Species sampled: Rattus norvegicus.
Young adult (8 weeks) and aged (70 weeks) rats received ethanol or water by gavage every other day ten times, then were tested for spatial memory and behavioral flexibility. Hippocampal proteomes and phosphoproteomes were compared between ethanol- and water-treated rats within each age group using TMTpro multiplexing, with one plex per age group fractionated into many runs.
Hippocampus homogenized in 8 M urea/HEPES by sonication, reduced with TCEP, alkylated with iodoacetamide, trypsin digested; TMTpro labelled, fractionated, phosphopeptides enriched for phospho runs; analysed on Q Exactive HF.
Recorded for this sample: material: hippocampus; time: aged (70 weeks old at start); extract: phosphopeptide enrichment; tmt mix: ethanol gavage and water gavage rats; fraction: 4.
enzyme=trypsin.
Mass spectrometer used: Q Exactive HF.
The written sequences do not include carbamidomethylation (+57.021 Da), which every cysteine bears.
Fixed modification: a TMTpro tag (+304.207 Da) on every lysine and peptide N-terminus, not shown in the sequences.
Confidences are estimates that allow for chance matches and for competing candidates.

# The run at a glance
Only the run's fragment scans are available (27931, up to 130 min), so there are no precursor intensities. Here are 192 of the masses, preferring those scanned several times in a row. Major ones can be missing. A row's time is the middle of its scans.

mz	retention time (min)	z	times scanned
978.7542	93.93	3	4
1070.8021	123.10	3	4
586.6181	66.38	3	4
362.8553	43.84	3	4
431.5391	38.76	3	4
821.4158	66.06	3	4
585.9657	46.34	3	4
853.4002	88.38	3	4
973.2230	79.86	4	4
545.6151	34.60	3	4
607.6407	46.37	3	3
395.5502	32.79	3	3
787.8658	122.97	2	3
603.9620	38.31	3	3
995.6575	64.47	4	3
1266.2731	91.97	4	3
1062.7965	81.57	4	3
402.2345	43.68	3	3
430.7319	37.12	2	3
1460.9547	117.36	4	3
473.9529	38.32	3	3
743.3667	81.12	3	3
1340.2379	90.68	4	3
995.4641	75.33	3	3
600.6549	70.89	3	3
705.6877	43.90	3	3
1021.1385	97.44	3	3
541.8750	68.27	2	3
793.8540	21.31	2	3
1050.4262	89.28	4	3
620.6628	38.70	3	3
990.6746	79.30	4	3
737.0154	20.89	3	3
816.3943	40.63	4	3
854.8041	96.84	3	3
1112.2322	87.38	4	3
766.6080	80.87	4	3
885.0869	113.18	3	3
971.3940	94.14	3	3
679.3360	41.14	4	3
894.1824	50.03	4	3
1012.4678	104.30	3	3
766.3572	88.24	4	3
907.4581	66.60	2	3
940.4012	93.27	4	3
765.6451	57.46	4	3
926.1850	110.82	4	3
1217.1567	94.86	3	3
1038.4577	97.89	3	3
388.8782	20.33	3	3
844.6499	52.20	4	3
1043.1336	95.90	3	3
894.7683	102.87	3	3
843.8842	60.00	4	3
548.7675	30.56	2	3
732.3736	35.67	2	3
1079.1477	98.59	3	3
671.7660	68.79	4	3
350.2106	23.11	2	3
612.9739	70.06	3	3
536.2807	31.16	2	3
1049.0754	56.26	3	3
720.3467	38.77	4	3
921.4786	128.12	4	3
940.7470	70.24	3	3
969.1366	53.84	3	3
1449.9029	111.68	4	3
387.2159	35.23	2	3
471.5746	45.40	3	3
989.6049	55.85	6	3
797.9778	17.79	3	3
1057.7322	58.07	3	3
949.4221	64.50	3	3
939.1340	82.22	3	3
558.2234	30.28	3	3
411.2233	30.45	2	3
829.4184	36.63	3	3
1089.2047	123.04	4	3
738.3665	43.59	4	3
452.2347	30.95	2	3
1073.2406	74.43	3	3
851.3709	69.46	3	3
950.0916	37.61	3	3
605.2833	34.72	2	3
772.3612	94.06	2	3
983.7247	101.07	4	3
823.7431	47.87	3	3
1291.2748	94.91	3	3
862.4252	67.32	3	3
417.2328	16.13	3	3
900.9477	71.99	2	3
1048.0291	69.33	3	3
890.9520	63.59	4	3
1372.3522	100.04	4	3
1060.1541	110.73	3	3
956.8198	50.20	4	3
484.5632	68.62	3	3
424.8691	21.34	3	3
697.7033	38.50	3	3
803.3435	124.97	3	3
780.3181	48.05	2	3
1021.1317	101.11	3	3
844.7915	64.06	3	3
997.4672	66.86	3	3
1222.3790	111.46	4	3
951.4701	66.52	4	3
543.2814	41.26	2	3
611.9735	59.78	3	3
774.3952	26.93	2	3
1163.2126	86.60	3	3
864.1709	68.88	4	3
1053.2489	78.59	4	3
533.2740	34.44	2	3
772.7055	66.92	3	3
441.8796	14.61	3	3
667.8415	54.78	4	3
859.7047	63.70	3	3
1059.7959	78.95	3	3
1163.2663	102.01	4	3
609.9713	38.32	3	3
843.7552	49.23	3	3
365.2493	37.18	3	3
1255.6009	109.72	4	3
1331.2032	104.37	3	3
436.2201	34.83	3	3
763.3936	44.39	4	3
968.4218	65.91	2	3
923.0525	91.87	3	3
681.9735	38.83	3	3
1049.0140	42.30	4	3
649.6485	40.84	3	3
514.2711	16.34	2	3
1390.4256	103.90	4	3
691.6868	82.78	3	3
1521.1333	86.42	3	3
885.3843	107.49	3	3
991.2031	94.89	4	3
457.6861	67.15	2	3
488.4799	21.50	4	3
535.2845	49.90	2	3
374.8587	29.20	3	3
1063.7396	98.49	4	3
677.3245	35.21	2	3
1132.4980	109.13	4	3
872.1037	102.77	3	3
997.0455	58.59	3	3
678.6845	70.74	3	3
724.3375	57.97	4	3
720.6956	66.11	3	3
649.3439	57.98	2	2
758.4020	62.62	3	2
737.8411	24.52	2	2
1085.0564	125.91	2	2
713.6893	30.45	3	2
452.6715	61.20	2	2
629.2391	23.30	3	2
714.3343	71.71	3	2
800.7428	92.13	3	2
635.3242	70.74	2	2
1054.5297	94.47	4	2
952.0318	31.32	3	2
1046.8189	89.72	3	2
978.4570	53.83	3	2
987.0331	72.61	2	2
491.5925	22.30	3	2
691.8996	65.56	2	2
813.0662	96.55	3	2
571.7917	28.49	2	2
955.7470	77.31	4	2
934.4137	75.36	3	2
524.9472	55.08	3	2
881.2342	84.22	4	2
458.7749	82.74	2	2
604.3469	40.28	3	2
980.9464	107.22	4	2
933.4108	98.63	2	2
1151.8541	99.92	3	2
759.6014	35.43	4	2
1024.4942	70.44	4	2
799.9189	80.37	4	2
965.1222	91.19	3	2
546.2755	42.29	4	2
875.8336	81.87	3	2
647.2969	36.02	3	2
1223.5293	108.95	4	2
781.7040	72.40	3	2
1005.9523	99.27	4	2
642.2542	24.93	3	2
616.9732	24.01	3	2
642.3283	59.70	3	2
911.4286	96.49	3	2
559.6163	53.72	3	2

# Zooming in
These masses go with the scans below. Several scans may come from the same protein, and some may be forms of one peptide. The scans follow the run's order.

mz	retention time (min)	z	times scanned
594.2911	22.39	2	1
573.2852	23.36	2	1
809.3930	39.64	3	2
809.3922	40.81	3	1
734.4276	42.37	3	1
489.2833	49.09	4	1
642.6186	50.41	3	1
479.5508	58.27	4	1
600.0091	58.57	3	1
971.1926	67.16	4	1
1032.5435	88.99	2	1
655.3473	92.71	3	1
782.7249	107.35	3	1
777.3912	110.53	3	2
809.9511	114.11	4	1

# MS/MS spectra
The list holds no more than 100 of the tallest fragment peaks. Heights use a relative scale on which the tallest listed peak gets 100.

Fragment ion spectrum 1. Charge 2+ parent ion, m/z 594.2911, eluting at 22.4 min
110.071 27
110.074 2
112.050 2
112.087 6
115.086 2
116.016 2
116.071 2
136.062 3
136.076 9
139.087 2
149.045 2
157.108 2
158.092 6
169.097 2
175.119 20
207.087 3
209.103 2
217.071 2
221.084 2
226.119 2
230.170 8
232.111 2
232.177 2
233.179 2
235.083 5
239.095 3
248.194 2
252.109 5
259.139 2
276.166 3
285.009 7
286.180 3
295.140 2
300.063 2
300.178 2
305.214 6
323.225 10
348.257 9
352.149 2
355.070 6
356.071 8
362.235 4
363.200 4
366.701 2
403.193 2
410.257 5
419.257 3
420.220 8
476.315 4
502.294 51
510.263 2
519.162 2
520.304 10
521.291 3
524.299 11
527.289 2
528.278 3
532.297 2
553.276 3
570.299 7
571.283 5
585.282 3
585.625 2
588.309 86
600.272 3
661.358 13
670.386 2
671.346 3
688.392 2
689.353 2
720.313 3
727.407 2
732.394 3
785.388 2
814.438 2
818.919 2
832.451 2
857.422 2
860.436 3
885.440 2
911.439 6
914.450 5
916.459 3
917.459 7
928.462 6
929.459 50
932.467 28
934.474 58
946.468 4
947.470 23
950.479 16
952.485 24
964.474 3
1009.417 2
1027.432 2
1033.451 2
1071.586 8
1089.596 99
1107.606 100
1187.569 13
Fragment annotation:
- y_1, 175.119
- y_2, 276.166
- y_3, 363.200
- y_4, 420.220
- y_6, 588.309
- b_1, 362.235
- b_2, 419.257
- b_3, 600.272
- y_1-H2O, 157.108
- y_1-NH3, 158.092
- y_2-NH3, 259.139
- y_4-NH3, 403.193
- y_6-H2O, 570.299
- y_6-NH3, 571.283
- y_7-H3PO4, 671.346
- b_3-H3PO4, 502.294
- b_5-H3PO4, 670.386
- b_6-H3PO4, 727.407
- b_7-H3PO4, 814.438
- precursor-H2O(2+), 585.282
- precursor, 1187.569
- internal PAG, 226.119
- imm R-NH3, 112.087
- whole tag, 305.214
Sequence: GGT[+79.9663]PAGSTR
Confidence: high, 99%
Protein: Dihydropyrimidinase-related protein 3 (Dpysl3, Q62952)

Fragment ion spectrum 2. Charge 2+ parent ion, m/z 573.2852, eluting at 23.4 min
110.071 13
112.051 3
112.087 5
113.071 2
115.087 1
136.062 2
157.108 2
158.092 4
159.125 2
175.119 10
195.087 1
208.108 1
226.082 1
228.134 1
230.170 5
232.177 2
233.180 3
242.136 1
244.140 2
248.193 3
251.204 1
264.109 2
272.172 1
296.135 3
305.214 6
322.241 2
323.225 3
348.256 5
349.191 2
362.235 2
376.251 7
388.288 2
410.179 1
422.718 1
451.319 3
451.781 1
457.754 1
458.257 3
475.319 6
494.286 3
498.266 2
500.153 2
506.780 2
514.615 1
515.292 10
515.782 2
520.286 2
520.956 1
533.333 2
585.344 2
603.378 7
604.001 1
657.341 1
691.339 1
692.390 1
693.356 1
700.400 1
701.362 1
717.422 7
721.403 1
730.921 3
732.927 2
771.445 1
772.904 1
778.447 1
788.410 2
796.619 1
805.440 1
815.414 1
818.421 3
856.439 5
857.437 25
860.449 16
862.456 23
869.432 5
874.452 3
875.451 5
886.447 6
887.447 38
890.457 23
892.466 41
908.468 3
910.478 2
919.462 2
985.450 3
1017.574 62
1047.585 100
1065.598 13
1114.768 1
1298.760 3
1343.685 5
Fragment annotation:
- y_1, 175.119
- b_1, 376.251
- b_2, 475.319
- b_3, 603.378
- b_4, 717.422
- y_1-H2O, 157.108
- y_1-NH3, 158.092
- y_2-H3PO4, 244.140
- b_4-NH3, 700.400
- a_1, 348.256
- imm R-NH3, 112.087
- whole tag, 305.214
Sequence: AVQNSS[+79.9663]R
Confidence: low, 55%
Lower-ranked matches: AVQNS[+79.9663]SR, very low, 5%; other, low, 40%
Protein: Protein LYRIC (Mtdh, Q9Z1W6), if the peptide is right

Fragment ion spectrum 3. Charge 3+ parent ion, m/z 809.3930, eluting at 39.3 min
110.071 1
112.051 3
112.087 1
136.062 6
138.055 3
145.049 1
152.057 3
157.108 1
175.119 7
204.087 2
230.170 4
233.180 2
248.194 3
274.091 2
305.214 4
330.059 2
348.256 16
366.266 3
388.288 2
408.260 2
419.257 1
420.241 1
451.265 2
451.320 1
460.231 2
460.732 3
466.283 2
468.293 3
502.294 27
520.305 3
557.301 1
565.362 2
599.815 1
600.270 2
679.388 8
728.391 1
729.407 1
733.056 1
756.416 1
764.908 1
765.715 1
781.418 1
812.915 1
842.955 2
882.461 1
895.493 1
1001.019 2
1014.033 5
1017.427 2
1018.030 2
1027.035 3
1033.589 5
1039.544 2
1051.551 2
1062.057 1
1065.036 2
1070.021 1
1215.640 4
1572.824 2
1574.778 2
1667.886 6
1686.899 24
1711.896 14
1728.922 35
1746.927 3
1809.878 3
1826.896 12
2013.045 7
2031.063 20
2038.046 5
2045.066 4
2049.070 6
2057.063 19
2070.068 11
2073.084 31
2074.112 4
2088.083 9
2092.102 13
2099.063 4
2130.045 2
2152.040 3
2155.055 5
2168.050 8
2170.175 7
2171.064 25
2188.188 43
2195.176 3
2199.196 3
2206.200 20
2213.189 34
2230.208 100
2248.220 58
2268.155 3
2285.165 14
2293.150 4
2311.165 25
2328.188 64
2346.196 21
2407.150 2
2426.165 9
Compared with scan 1, the neutral mass is about 1238.59 Da heavier. The peaks in common include scan 1's b_2, b_3 and y_1. Shifted by that mass: that scan's y_6 to 1826.896 (y_17 here).
Fragment annotation:
- y_1, 175.119
- y_4, 468.293
- y_6, 679.388
- y_9, 1033.589
- y_17, 1826.896
- b_2, 419.257
- b_3, 600.270
- y_1-H2O, 157.108
- y_4-NH3, 451.265
- y_17-H3PO4, 1728.922
- y_17-NH3, 1809.878
- b_3-H3PO4, 502.294
- precursor, 2426.165
- imm R-NH3, 112.087
- whole tag, 305.214
Sequence: GGT[+79.9663]PAGSTRGS[+79.9663]PTRPNPPVR
Confidence: medium, 65%
Lower-ranked matches: GGT[+79.9663]PAGS[+79.9663]TRGSPTRPNPPVR, very low, 10%; GGT[+79.9663]PAGSTRGSPT[+79.9663]RPNPPVR, very low, 5%; other, very low, 20%
Protein: Dihydropyrimidinase-related protein 3 (Dpysl3, Q62952), if the peptide is right

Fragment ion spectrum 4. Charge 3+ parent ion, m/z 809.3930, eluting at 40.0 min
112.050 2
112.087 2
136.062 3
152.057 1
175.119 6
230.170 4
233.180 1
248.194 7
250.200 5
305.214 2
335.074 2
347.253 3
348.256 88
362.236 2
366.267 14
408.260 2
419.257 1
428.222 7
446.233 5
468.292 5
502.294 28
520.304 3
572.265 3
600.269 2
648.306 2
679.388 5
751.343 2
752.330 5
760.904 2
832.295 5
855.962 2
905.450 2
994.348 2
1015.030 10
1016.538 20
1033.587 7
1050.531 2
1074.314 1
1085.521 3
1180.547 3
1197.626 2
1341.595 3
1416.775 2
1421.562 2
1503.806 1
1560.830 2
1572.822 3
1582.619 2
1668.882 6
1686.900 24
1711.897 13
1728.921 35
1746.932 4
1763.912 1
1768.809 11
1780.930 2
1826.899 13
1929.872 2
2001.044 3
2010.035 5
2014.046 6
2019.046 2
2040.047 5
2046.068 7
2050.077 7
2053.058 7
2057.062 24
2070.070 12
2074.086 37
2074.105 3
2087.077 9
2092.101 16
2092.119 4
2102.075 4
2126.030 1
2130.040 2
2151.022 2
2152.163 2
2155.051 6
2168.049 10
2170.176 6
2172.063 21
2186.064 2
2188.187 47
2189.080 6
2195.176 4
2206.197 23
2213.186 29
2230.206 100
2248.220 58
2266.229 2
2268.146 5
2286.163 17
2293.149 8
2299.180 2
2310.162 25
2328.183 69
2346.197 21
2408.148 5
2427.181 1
Compared with scan 1, the neutral mass is about 1238.59 Da heavier. The peaks in common include scan 1's b_1, b_2, b_3 and y_1. Shifted by that mass: scan 1's y_6 to 1826.899 (y_17 here).
Fragment annotation:
- y_1, 175.119
- y_4, 468.292
- y_6, 679.388
- y_9, 1033.587
- y_17, 1826.899
- b_1, 362.236
- b_2, 419.257
- b_3, 600.269
- y_13-H3PO4, 1416.775
- y_14-H3PO4, 1503.806
- y_15-H3PO4, 1560.830
- y_17-H3PO4, 1728.921
- b_3-H3PO4, 502.294
- b_11-H3PO4(2+), 648.306
- imm R-NH3, 112.087
- whole tag, 305.214
Sequence: GGT[+79.9663]PAGSTRGS[+79.9663]PTRPNPPVR
Confidence: medium, 80%
Lower-ranked matches: GGT[+79.9663]PAGST[+79.9663]RGSPTRPNPPVR, very low, 5%; other, very low, 15%
Protein: Dihydropyrimidinase-related protein 3 (Dpysl3, Q62952)

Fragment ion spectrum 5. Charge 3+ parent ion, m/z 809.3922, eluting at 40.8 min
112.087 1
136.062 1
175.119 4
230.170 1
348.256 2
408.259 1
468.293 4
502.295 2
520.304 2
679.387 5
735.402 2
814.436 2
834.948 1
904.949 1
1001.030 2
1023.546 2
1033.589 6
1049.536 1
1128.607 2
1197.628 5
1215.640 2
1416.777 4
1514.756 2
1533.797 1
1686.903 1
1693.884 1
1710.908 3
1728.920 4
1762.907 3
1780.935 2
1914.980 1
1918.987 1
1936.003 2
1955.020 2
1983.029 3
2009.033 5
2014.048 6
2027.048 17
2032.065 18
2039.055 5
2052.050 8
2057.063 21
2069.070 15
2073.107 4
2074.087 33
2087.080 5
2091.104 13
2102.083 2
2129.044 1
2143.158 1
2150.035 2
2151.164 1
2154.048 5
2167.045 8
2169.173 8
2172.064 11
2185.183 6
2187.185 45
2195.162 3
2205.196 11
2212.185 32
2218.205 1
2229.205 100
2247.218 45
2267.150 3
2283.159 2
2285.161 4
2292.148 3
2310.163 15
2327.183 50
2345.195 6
Fragment annotation:
- y_1, 175.119
- y_4, 468.293
- y_6, 679.387
- y_9, 1033.589
- y_13, 1514.756
- b_3, 520.304
- y_13-H3PO4, 1416.777
- y_17-H3PO4(2+), 904.949
- b_3-H2O, 502.295
- b_7-H3PO4, 814.436
- b_10-H3PO4, 1128.607
- imm R-NH3, 112.087
Sequence: GGTPAGS[+79.9663]TRGS[+79.9663]PTRPNPPVR
Confidence: medium, 70%
Lower-ranked matches: GGTPAGS[+79.9663]TRGSPT[+79.9663]RPNPPVR, very low, 5%; GGT[+79.9663]PAGSTRGS[+79.9663]PTRPNPPVR, very low, 5%; other, very low, 20%
Protein: Dihydropyrimidinase-related protein 3 (Dpysl3, Q62952)

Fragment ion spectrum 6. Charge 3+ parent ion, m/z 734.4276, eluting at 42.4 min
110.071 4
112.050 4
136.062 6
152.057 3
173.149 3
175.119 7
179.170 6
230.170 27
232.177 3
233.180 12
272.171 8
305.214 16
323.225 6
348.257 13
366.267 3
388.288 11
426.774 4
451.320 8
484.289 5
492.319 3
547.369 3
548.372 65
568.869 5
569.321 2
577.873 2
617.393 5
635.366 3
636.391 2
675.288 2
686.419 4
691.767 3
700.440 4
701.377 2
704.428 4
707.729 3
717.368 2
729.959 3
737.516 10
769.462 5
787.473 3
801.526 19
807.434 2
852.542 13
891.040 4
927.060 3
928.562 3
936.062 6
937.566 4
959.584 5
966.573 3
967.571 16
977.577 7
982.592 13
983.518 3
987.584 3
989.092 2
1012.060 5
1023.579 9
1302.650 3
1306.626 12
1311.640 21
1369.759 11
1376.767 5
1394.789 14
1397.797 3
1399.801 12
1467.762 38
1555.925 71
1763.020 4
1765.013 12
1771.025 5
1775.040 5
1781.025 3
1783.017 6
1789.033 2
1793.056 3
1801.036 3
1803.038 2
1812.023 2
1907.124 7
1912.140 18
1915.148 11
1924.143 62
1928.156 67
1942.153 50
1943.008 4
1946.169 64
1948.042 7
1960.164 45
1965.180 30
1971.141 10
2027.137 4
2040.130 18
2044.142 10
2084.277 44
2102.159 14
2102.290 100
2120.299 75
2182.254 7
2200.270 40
Fragment annotation:
- y_1, 451.320
- y_2, 548.372
- b_1, 737.516
- b_2, 852.542
- b_2(2+), 426.774
- b_3, 967.571
- b_3(2+), 484.289
- b_4(2+), 700.440
- y_3-H3PO4, 617.393
- y_4-H3PO4, 704.428
- y_5-H3PO4(2+), 568.869
- b_6-H3PO4, 1555.925
- whole tag, 305.214
Sequence: KDDKSS[+79.9663]PK
Confidence: fairly high, 95%
Protein: Sodium/potassium-transporting ATPase subunit alpha-3 (Atp1a3, P06687)

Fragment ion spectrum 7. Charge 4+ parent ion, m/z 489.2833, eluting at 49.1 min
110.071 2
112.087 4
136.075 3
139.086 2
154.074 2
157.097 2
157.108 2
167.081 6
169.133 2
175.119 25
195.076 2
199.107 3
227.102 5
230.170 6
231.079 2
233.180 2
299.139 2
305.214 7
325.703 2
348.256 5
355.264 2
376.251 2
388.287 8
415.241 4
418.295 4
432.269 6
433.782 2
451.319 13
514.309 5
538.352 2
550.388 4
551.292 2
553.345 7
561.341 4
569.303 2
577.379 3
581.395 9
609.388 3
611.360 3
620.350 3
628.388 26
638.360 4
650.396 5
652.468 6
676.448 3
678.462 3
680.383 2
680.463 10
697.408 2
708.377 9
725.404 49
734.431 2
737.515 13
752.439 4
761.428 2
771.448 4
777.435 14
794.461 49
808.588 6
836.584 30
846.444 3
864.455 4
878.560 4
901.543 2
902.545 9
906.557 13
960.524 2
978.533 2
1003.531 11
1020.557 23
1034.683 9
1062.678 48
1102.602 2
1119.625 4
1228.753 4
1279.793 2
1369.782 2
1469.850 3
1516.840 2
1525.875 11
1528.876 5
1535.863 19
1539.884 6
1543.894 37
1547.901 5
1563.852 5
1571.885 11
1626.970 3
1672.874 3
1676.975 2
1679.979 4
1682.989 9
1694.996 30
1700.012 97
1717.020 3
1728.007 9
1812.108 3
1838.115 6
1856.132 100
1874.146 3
Fragment annotation:
- y_1, 175.119
- y_3, 432.269
- y_5, 628.388
- b_1, 737.515
- b_2, 836.584
- b_4, 1062.678
- y_1-H2O, 157.108
- y_3-NH3, 415.241
- y_4-NH3, 514.309
- y_5-NH3, 611.360
- y_6-H3PO4, 697.408
- y_7-H3PO4, 794.461
- y_9-H3PO4, 1020.557
- y_10-H3PO4, 1119.625
- b_6-H3PO4, 1228.753
- a_2, 808.588
- a_4, 1034.683
- imm R-NH3, 112.087
- whole tag, 305.214
Sequence: KVPEPS[+79.9663]PVTRR
Confidence: high, 99%
Protein: Kinesin-like protein KIF21A (Kif21a, D3ZCG2)

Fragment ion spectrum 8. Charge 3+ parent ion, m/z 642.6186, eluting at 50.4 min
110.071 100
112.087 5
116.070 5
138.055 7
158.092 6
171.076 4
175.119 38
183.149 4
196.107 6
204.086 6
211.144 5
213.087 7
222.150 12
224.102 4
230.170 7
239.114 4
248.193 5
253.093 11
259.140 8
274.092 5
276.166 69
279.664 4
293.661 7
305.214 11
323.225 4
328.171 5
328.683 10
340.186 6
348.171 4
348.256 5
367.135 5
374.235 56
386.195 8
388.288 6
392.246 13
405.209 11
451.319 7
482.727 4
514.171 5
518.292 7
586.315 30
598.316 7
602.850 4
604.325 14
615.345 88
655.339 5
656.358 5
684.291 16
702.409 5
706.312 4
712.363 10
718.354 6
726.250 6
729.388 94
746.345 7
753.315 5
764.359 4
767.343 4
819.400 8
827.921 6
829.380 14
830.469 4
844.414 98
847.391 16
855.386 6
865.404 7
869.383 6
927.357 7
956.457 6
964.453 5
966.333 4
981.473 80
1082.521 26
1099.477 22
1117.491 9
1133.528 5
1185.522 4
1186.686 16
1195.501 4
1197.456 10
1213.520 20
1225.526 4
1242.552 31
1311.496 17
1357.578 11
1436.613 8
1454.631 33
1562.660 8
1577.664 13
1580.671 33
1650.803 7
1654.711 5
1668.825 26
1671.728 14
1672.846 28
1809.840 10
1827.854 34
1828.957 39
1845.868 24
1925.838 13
Fragment annotation:
- y_1, 175.119
- y_2, 276.166
- y_3, 405.209
- y_4, 518.292
- y_5, 615.345
- y_6, 729.388
- y_7, 844.414
- y_8, 981.473
- y_9, 1082.521
- y_10, 1242.552
- y_11, 1357.578
- y_12, 1454.631
- b_3, 684.291
- b_7, 1197.456
- b_8, 1311.496
- y_1-NH3, 158.092
- y_2-NH3, 259.140
- y_5-NH3, 598.316
- y_6-NH3, 712.363
- y_8-NH3, 964.453
- y_8-NH3(2+), 482.727
- y_10-NH3, 1225.526
- y_12-H2O, 1436.613
- b_3-H3PO4, 586.315
- b_4-H3PO4, 746.345
- b_5-H3PO4, 847.391
- b_5-H2O, 927.357
- b_7-H3PO4, 1099.477
- b_8-H3PO4, 1213.520
- precursor, 1925.838
- internal PL-CO, 183.149
- internal PL, 211.144
- internal PD, 213.087
- internal TH, 239.114
- internal HD, 253.093
- internal PLE, 340.186
- internal HDN, 367.135
- internal DCTH, 514.171
- internal PDCTHD, 726.250
- imm H, 110.071
- imm R-NH3, 112.087
- whole tag, 305.214
Sequence: S[+79.9663]PDCTHDNPLETR
Confidence: high, 99%
Protein: Sodium/potassium-transporting ATPase subunit alpha-3 (Atp1a3, P06687)

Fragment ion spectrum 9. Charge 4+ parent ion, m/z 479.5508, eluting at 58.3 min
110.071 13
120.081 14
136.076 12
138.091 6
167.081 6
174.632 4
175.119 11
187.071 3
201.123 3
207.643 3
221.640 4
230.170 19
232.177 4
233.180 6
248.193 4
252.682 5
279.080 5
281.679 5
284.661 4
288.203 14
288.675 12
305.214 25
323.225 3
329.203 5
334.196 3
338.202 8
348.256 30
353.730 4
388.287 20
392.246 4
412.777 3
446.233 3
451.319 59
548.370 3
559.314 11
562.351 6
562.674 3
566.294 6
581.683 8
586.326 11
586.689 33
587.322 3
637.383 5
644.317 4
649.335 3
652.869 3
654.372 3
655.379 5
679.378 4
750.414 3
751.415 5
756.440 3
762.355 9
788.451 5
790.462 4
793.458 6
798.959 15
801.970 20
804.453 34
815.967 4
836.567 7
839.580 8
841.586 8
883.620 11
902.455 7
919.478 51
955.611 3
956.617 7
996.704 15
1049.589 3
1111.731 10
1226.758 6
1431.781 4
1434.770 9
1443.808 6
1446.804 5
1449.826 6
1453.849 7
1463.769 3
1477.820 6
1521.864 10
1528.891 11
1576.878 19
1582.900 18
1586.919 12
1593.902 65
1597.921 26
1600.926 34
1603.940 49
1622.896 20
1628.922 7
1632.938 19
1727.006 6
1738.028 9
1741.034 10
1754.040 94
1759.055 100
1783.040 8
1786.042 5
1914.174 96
Fragment annotation:
- y_1, 451.319
- y_2, 883.620
- y_3, 996.704
- y_4, 1111.731
- y_5, 1226.758
- b_2(2+), 288.675
- b_4, 804.453
- b_5, 919.478
- b_2-NH3, 559.314
- b_5-NH3, 902.455
- whole tag, 305.214
Sequence: RDLDDLKK
Confidence: high, 99%
Protein: Sodium/potassium-transporting ATPase subunit alpha-3 (Atp1a3, P06687)

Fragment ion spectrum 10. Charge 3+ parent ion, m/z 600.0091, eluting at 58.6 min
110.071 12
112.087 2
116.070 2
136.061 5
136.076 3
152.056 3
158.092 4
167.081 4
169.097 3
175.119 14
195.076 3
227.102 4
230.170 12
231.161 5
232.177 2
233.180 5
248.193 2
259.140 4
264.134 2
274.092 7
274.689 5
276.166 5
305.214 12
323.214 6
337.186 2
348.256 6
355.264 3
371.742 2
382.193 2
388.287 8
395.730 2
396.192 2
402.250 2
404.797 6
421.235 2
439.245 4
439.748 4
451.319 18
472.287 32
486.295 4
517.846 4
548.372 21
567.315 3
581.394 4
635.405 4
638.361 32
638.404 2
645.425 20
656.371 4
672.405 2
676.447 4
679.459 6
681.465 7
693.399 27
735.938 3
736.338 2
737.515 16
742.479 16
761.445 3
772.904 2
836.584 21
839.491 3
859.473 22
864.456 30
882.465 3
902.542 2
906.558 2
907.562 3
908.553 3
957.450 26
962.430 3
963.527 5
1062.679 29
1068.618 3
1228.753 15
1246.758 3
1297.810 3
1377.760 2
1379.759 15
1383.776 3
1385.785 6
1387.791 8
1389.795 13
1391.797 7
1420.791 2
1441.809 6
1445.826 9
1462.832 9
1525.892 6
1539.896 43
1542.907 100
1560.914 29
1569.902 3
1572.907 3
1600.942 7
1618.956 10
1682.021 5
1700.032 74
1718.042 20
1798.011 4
Relative to scan 7, this peptide measures about 156.10 Da lighter. The peaks in common include that scan's b_1, b_2, b_4 and y_1. Shifted by that mass: that scan's y_3 to 276.166 (y_2 here), y_5 to 472.287 (y_4 here).
Fragment annotation:
- y_1, 175.119
- y_2, 276.166
- y_4, 472.287
- y_6, 736.338
- y_8, 962.430
- b_1, 737.515
- b_2, 836.584
- b_4, 1062.679
- y_1-NH3, 158.092
- y_2-NH3, 259.140
- y_6-H3PO4, 638.361
- y_8-H3PO4, 864.456
- y_9-H3PO4, 963.527
- b_6-H3PO4, 1228.753
- precursor, 1798.011
- imm R-NH3, 112.087
- whole tag, 305.214
Sequence: KVPEPS[+79.9663]PVTR
Confidence: high, 99%
Protein: Kinesin-like protein KIF21A (Kif21a, D3ZCG2)

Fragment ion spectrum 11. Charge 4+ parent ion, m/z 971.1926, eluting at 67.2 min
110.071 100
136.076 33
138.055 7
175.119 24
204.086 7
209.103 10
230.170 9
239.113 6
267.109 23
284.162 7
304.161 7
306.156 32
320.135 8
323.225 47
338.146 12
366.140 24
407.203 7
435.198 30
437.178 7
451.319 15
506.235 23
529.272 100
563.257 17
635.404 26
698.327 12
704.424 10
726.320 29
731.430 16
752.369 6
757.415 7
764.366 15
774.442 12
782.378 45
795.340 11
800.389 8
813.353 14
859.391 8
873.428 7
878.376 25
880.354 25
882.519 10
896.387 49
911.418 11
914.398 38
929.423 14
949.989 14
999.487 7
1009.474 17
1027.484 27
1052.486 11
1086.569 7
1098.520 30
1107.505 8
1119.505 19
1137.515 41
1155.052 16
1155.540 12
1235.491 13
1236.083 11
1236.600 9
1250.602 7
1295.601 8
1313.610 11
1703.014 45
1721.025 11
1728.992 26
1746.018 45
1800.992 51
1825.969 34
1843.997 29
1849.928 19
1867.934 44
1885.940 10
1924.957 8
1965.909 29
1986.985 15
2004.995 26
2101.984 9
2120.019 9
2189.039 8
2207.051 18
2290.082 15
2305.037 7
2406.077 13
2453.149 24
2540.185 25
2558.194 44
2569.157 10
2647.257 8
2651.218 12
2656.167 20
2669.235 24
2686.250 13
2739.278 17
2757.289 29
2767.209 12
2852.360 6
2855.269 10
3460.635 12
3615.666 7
Fragment annotation: none
Sequence: no reliable match

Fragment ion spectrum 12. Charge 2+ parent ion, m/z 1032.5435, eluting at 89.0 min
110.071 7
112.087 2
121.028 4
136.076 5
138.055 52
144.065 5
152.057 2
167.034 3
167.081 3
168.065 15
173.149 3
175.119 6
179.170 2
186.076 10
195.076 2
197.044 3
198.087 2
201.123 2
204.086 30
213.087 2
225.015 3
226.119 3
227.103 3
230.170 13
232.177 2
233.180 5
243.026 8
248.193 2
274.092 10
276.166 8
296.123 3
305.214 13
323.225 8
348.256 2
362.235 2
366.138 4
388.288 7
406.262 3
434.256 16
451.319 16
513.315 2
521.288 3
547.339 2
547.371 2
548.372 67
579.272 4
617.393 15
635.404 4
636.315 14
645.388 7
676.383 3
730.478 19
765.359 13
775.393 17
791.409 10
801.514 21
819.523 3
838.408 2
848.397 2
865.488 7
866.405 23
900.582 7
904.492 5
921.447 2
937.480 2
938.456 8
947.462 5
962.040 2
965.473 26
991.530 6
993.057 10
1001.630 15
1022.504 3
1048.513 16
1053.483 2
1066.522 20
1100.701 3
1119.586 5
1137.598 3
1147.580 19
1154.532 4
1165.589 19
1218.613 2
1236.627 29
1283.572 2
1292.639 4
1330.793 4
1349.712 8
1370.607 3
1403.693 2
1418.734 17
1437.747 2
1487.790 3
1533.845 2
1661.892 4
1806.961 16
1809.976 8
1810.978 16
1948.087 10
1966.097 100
Fragment annotation:
- y_1, 451.319
- y_2, 548.372
- b_1, 434.256
- b_2, 521.288
- b_3, 636.315
- b_4, 765.359
- b_5, 866.405
- b_6, 965.473
- b_7, 1066.522
- b_8, 1165.589
- b_9, 1236.627
- b_10, 1349.712
- y_3-H3PO4, 617.393
- y_4-H3PO4, 730.478
- y_5-H3PO4, 801.514
- y_6-H3PO4, 900.582
- y_7-H3PO4, 1001.630
- y_8-H3PO4, 1100.701
- y_10-H3PO4, 1330.793
- b_5-H2O, 848.397
- b_6-H2O, 947.462
- b_7-H2O, 1048.513
- b_8-H2O, 1147.580
- b_9-H2O, 1218.613
- b_11-H3PO4, 1418.734
- a_1, 406.262
- a_5, 838.408
- a_6, 937.480
- a_8, 1137.598
- internal TV, 201.123
- whole tag, 305.214
Sequence: ESDETVTVALS[+79.9663]PK
Confidence: high, 99%
Protein: Protein SON (Son, F1MAQ7)

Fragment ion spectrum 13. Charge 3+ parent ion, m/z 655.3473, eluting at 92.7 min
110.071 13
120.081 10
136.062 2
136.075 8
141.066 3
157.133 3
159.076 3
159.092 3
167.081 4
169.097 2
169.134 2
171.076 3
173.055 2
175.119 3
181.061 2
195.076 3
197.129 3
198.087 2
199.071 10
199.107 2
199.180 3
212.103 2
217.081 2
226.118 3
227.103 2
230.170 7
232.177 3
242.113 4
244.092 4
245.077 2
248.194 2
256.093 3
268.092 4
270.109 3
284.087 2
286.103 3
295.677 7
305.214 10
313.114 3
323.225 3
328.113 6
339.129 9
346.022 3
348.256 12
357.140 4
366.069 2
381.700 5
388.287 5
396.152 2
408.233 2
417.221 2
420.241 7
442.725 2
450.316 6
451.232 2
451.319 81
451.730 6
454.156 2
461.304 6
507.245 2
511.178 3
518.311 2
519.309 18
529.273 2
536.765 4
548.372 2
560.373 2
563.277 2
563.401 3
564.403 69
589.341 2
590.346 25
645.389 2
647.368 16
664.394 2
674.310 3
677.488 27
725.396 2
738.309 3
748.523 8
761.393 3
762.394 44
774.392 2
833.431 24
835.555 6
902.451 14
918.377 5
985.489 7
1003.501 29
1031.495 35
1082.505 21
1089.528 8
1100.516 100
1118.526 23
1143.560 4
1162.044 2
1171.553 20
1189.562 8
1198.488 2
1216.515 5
Fragment annotation:
- y_1, 451.319
- y_2, 564.403
- y_3, 677.488
- y_4, 748.523
- y_5, 835.555
- b_1, 420.241
- b_2, 519.309
- b_3, 590.346
- b_4, 647.368
- b_5, 762.394
- b_6, 833.431
- b_9, 1216.515
- b_7-H3PO4, 902.451
- b_8-H3PO4, 1031.495
- b_9-H3PO4, 1118.526
- b_9-H2O, 1198.488
- b_10-H3PO4, 1189.562
- internal SA-H2O, 141.066
- internal SA, 159.076
- internal GD, 173.055
- internal ES-H2O, 199.071
- internal ES, 217.081
- internal AGD, 244.092
- whole tag, 305.214
Sequence: DVAGDAS[+79.9663]ESALLK
Confidence: high, 99%
Protein: Sodium/potassium-transporting ATPase subunit alpha-3 (Atp1a3, P06687)

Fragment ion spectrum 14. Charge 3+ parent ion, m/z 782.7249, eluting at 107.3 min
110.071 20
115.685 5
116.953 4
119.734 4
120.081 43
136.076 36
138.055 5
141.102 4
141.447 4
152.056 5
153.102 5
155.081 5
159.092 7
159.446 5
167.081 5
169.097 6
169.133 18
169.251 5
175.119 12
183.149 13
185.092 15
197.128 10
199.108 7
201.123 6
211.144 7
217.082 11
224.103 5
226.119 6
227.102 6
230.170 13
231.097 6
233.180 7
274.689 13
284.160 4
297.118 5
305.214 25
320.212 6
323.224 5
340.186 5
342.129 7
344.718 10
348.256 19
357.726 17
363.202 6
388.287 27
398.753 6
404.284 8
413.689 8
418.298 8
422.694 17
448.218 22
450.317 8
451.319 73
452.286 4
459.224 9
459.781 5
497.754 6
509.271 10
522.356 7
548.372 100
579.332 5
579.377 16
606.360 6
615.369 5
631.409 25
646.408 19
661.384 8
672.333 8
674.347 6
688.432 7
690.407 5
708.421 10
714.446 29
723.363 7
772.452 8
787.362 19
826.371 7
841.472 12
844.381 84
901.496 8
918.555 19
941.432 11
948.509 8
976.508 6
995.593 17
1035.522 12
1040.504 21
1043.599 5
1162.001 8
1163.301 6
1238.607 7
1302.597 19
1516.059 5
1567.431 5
Fragment annotation:
- y_1, 451.319
- y_2, 548.372
- y_2(2+), 274.689
- b_2, 509.271
- b_3, 672.333
- b_4, 787.362
- b_5, 844.381
- b_6, 941.432
- b_7, 1040.504
- b_9, 1302.597
- y_3-H3PO4, 631.409
- b_4-CH4SO, 723.363
- b_5-H2O, 826.371
- b_7-CH4SO, 976.508
- b_9-CH4SO, 1238.607
- internal PVFD, 459.224
- imm F, 120.081
- imm Y, 136.076
- whole tag, 305.214
Sequence: GM[+15.9949]YDGPVFDLTTT[+79.9663]PK
Confidence: fairly high, 90%
Protein: Dihydropyrimidinase-related protein 3 (Dpysl3, Q62952)

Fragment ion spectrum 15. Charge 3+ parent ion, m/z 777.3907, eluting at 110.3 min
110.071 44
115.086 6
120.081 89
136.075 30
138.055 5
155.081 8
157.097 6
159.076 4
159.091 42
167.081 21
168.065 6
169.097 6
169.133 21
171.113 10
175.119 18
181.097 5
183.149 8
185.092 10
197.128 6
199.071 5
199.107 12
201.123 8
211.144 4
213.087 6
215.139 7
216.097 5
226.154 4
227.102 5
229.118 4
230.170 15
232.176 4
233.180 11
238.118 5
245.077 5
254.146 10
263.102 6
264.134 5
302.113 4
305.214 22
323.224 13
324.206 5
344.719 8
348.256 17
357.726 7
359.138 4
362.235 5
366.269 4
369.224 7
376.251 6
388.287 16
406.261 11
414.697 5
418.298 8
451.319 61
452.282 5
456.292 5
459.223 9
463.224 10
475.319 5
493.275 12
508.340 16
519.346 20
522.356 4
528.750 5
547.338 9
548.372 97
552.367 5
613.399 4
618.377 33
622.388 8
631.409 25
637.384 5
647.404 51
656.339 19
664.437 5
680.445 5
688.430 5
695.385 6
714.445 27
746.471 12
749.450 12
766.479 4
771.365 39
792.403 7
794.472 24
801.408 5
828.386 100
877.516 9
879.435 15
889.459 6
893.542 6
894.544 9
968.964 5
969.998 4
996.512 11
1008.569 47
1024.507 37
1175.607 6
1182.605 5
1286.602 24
Relative to scan 14, the neutral mass is about 16.00 Da lighter. Shared peaks include that scan's y_1 and y_2. Moved by the same mass: scan 14's b_2 to 493.275, b_3 to 656.339, b_4 to 771.365, b_5 to 828.386, b_7 to 1024.507.
Fragment annotation:
- y_1, 451.319
- y_2, 548.372
- b_1, 362.235
- b_2, 493.275
- b_3, 656.339
- b_4, 771.365
- b_5, 828.386
- b_7, 1024.507
- b_9, 1286.602
- y_3-H3PO4, 631.409
- a_7, 996.512
- internal PVFD, 459.223
- imm F, 120.081
- imm Y, 136.075
- whole tag, 305.214
Sequence: GMYDGPVFDLTTT[+79.9663]PK
Confidence: fairly high, 90%
Protein: Dihydropyrimidinase-related protein 3 (Dpysl3, Q62952)

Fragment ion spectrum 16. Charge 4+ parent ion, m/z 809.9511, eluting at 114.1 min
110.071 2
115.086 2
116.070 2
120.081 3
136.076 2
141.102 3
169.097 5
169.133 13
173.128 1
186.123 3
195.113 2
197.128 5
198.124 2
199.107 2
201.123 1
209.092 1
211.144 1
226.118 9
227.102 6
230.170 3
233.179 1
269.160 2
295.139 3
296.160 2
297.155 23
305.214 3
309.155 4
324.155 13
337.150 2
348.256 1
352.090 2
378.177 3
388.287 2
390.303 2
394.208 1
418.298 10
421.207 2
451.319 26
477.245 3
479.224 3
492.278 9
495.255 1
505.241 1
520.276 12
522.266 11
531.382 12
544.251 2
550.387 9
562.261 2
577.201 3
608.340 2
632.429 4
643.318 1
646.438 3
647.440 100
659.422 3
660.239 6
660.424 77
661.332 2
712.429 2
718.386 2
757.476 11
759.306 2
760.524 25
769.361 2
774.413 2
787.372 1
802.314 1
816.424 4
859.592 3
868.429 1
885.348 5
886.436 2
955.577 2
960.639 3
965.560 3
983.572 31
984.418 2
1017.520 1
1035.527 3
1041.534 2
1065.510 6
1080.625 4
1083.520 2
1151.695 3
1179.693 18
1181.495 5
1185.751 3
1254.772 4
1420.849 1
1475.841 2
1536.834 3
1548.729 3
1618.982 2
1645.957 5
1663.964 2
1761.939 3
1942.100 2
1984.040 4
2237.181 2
Fragment annotation:
- y_1, 451.319
- y_2, 550.387
- y_3, 647.440
- y_4, 760.524
- y_5, 859.592
- y_6, 960.639
- y_8, 1185.751
- y_11, 1536.834
- y_13, 1761.939
- b_1, 418.298
- b_2, 531.382
- b_3, 660.424
- b_4, 757.476
- b_6, 983.572
- b_7, 1080.625
- b_8, 1179.693
- b_11, 1475.841
- y_9-H3PO4, 1254.772
- y_13-H3PO4, 1663.964
- y_18-NH3, 2237.181
- b_6-H2O, 965.560
- a_1, 390.303
- a_3, 632.429
- a_6, 955.577
- a_8, 1151.695
- internal PA-CO, 141.102
- internal PA, 169.097
- internal PV-CO, 169.133
- internal TV-CO, 173.128
- internal PP, 195.113
- internal PV, 197.128
- internal QP-CO, 198.124
- internal EP-CO, 199.107
- internal TV, 201.123
- internal EP-H2O, 209.092
- internal LP, 211.144
- internal QP, 226.118
- internal EP, 227.102
- internal PAQ, 297.155
- internal EPP, 324.155
- internal PSS[+79.9663], 352.090
- internal PAQP, 394.208
- internal PPEP, 421.207
- internal PPEPV, 520.276
- internal PAQPQ, 522.266
- internal PQPSS[+79.9663], 577.201
- whole tag, 305.214
Sequence: LLEPPEPVPAQPQPSS[+79.9663]PQTVLPVK
Confidence: fairly high, 95%
Protein: Ubiquitin-protein ligase E3B (Ube3b, A6J202)

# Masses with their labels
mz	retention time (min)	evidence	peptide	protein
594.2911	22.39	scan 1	GGT[+79.9663]PAGSTR	Dpysl3
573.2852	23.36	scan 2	AVQNSS[+79.9663]R (uncertain)	Mtdh, if the peptide is right
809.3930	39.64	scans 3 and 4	GGT[+79.9663]PAGSTRGS[+79.9663]PTRPNPPVR (site uncertain)	Dpysl3
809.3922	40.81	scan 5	GGTPAGS[+79.9663]TRGS[+79.9663]PTRPNPPVR (site uncertain)	Dpysl3
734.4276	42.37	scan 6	KDDKSS[+79.9663]PK	Atp1a3
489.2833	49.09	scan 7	KVPEPS[+79.9663]PVTRR	Kif21a
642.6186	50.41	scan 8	S[+79.9663]PDCTHDNPLETR	Atp1a3
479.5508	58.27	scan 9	RDLDDLKK	Atp1a3
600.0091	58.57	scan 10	KVPEPS[+79.9663]PVTR	Kif21a
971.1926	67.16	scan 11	unassigned	-
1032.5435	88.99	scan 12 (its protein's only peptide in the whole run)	ESDETVTVALS[+79.9663]PK	Son (rests on one peptide)
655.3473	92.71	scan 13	DVAGDAS[+79.9663]ESALLK	Atp1a3
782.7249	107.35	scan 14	GM[+15.9949]YDGPVFDLTTT[+79.9663]PK	Dpysl3
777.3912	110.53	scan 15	GMYDGPVFDLTTT[+79.9663]PK	Dpysl3
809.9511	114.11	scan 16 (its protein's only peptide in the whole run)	LLEPPEPVPAQPQPSS[+79.9663]PQTVLPVK	Ube3b (rests on one peptide)

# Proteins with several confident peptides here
- Scans 1, 4, 5, 14 and 15: 3 peptides of Dihydropyrimidinase-related protein 3 (Dpysl3, Q62952). These scans cover residues 497-531 of its 570 residues. Scan 3 may belong here too.
- Scans 6, 8, 9 and 13: 4 peptides of Sodium/potassium-transporting ATPase subunit alpha-3 (Atp1a3, P06687). These scans cover residues 5-12, 20-27, 218-230 and 436-448 of its 1013 residues.
- Scans 7 and 10: 2 peptides of Kinesin-like protein KIF21A (Kif21a, D3ZCG2). These scans cover residues 1236-1246 of its 1672 residues.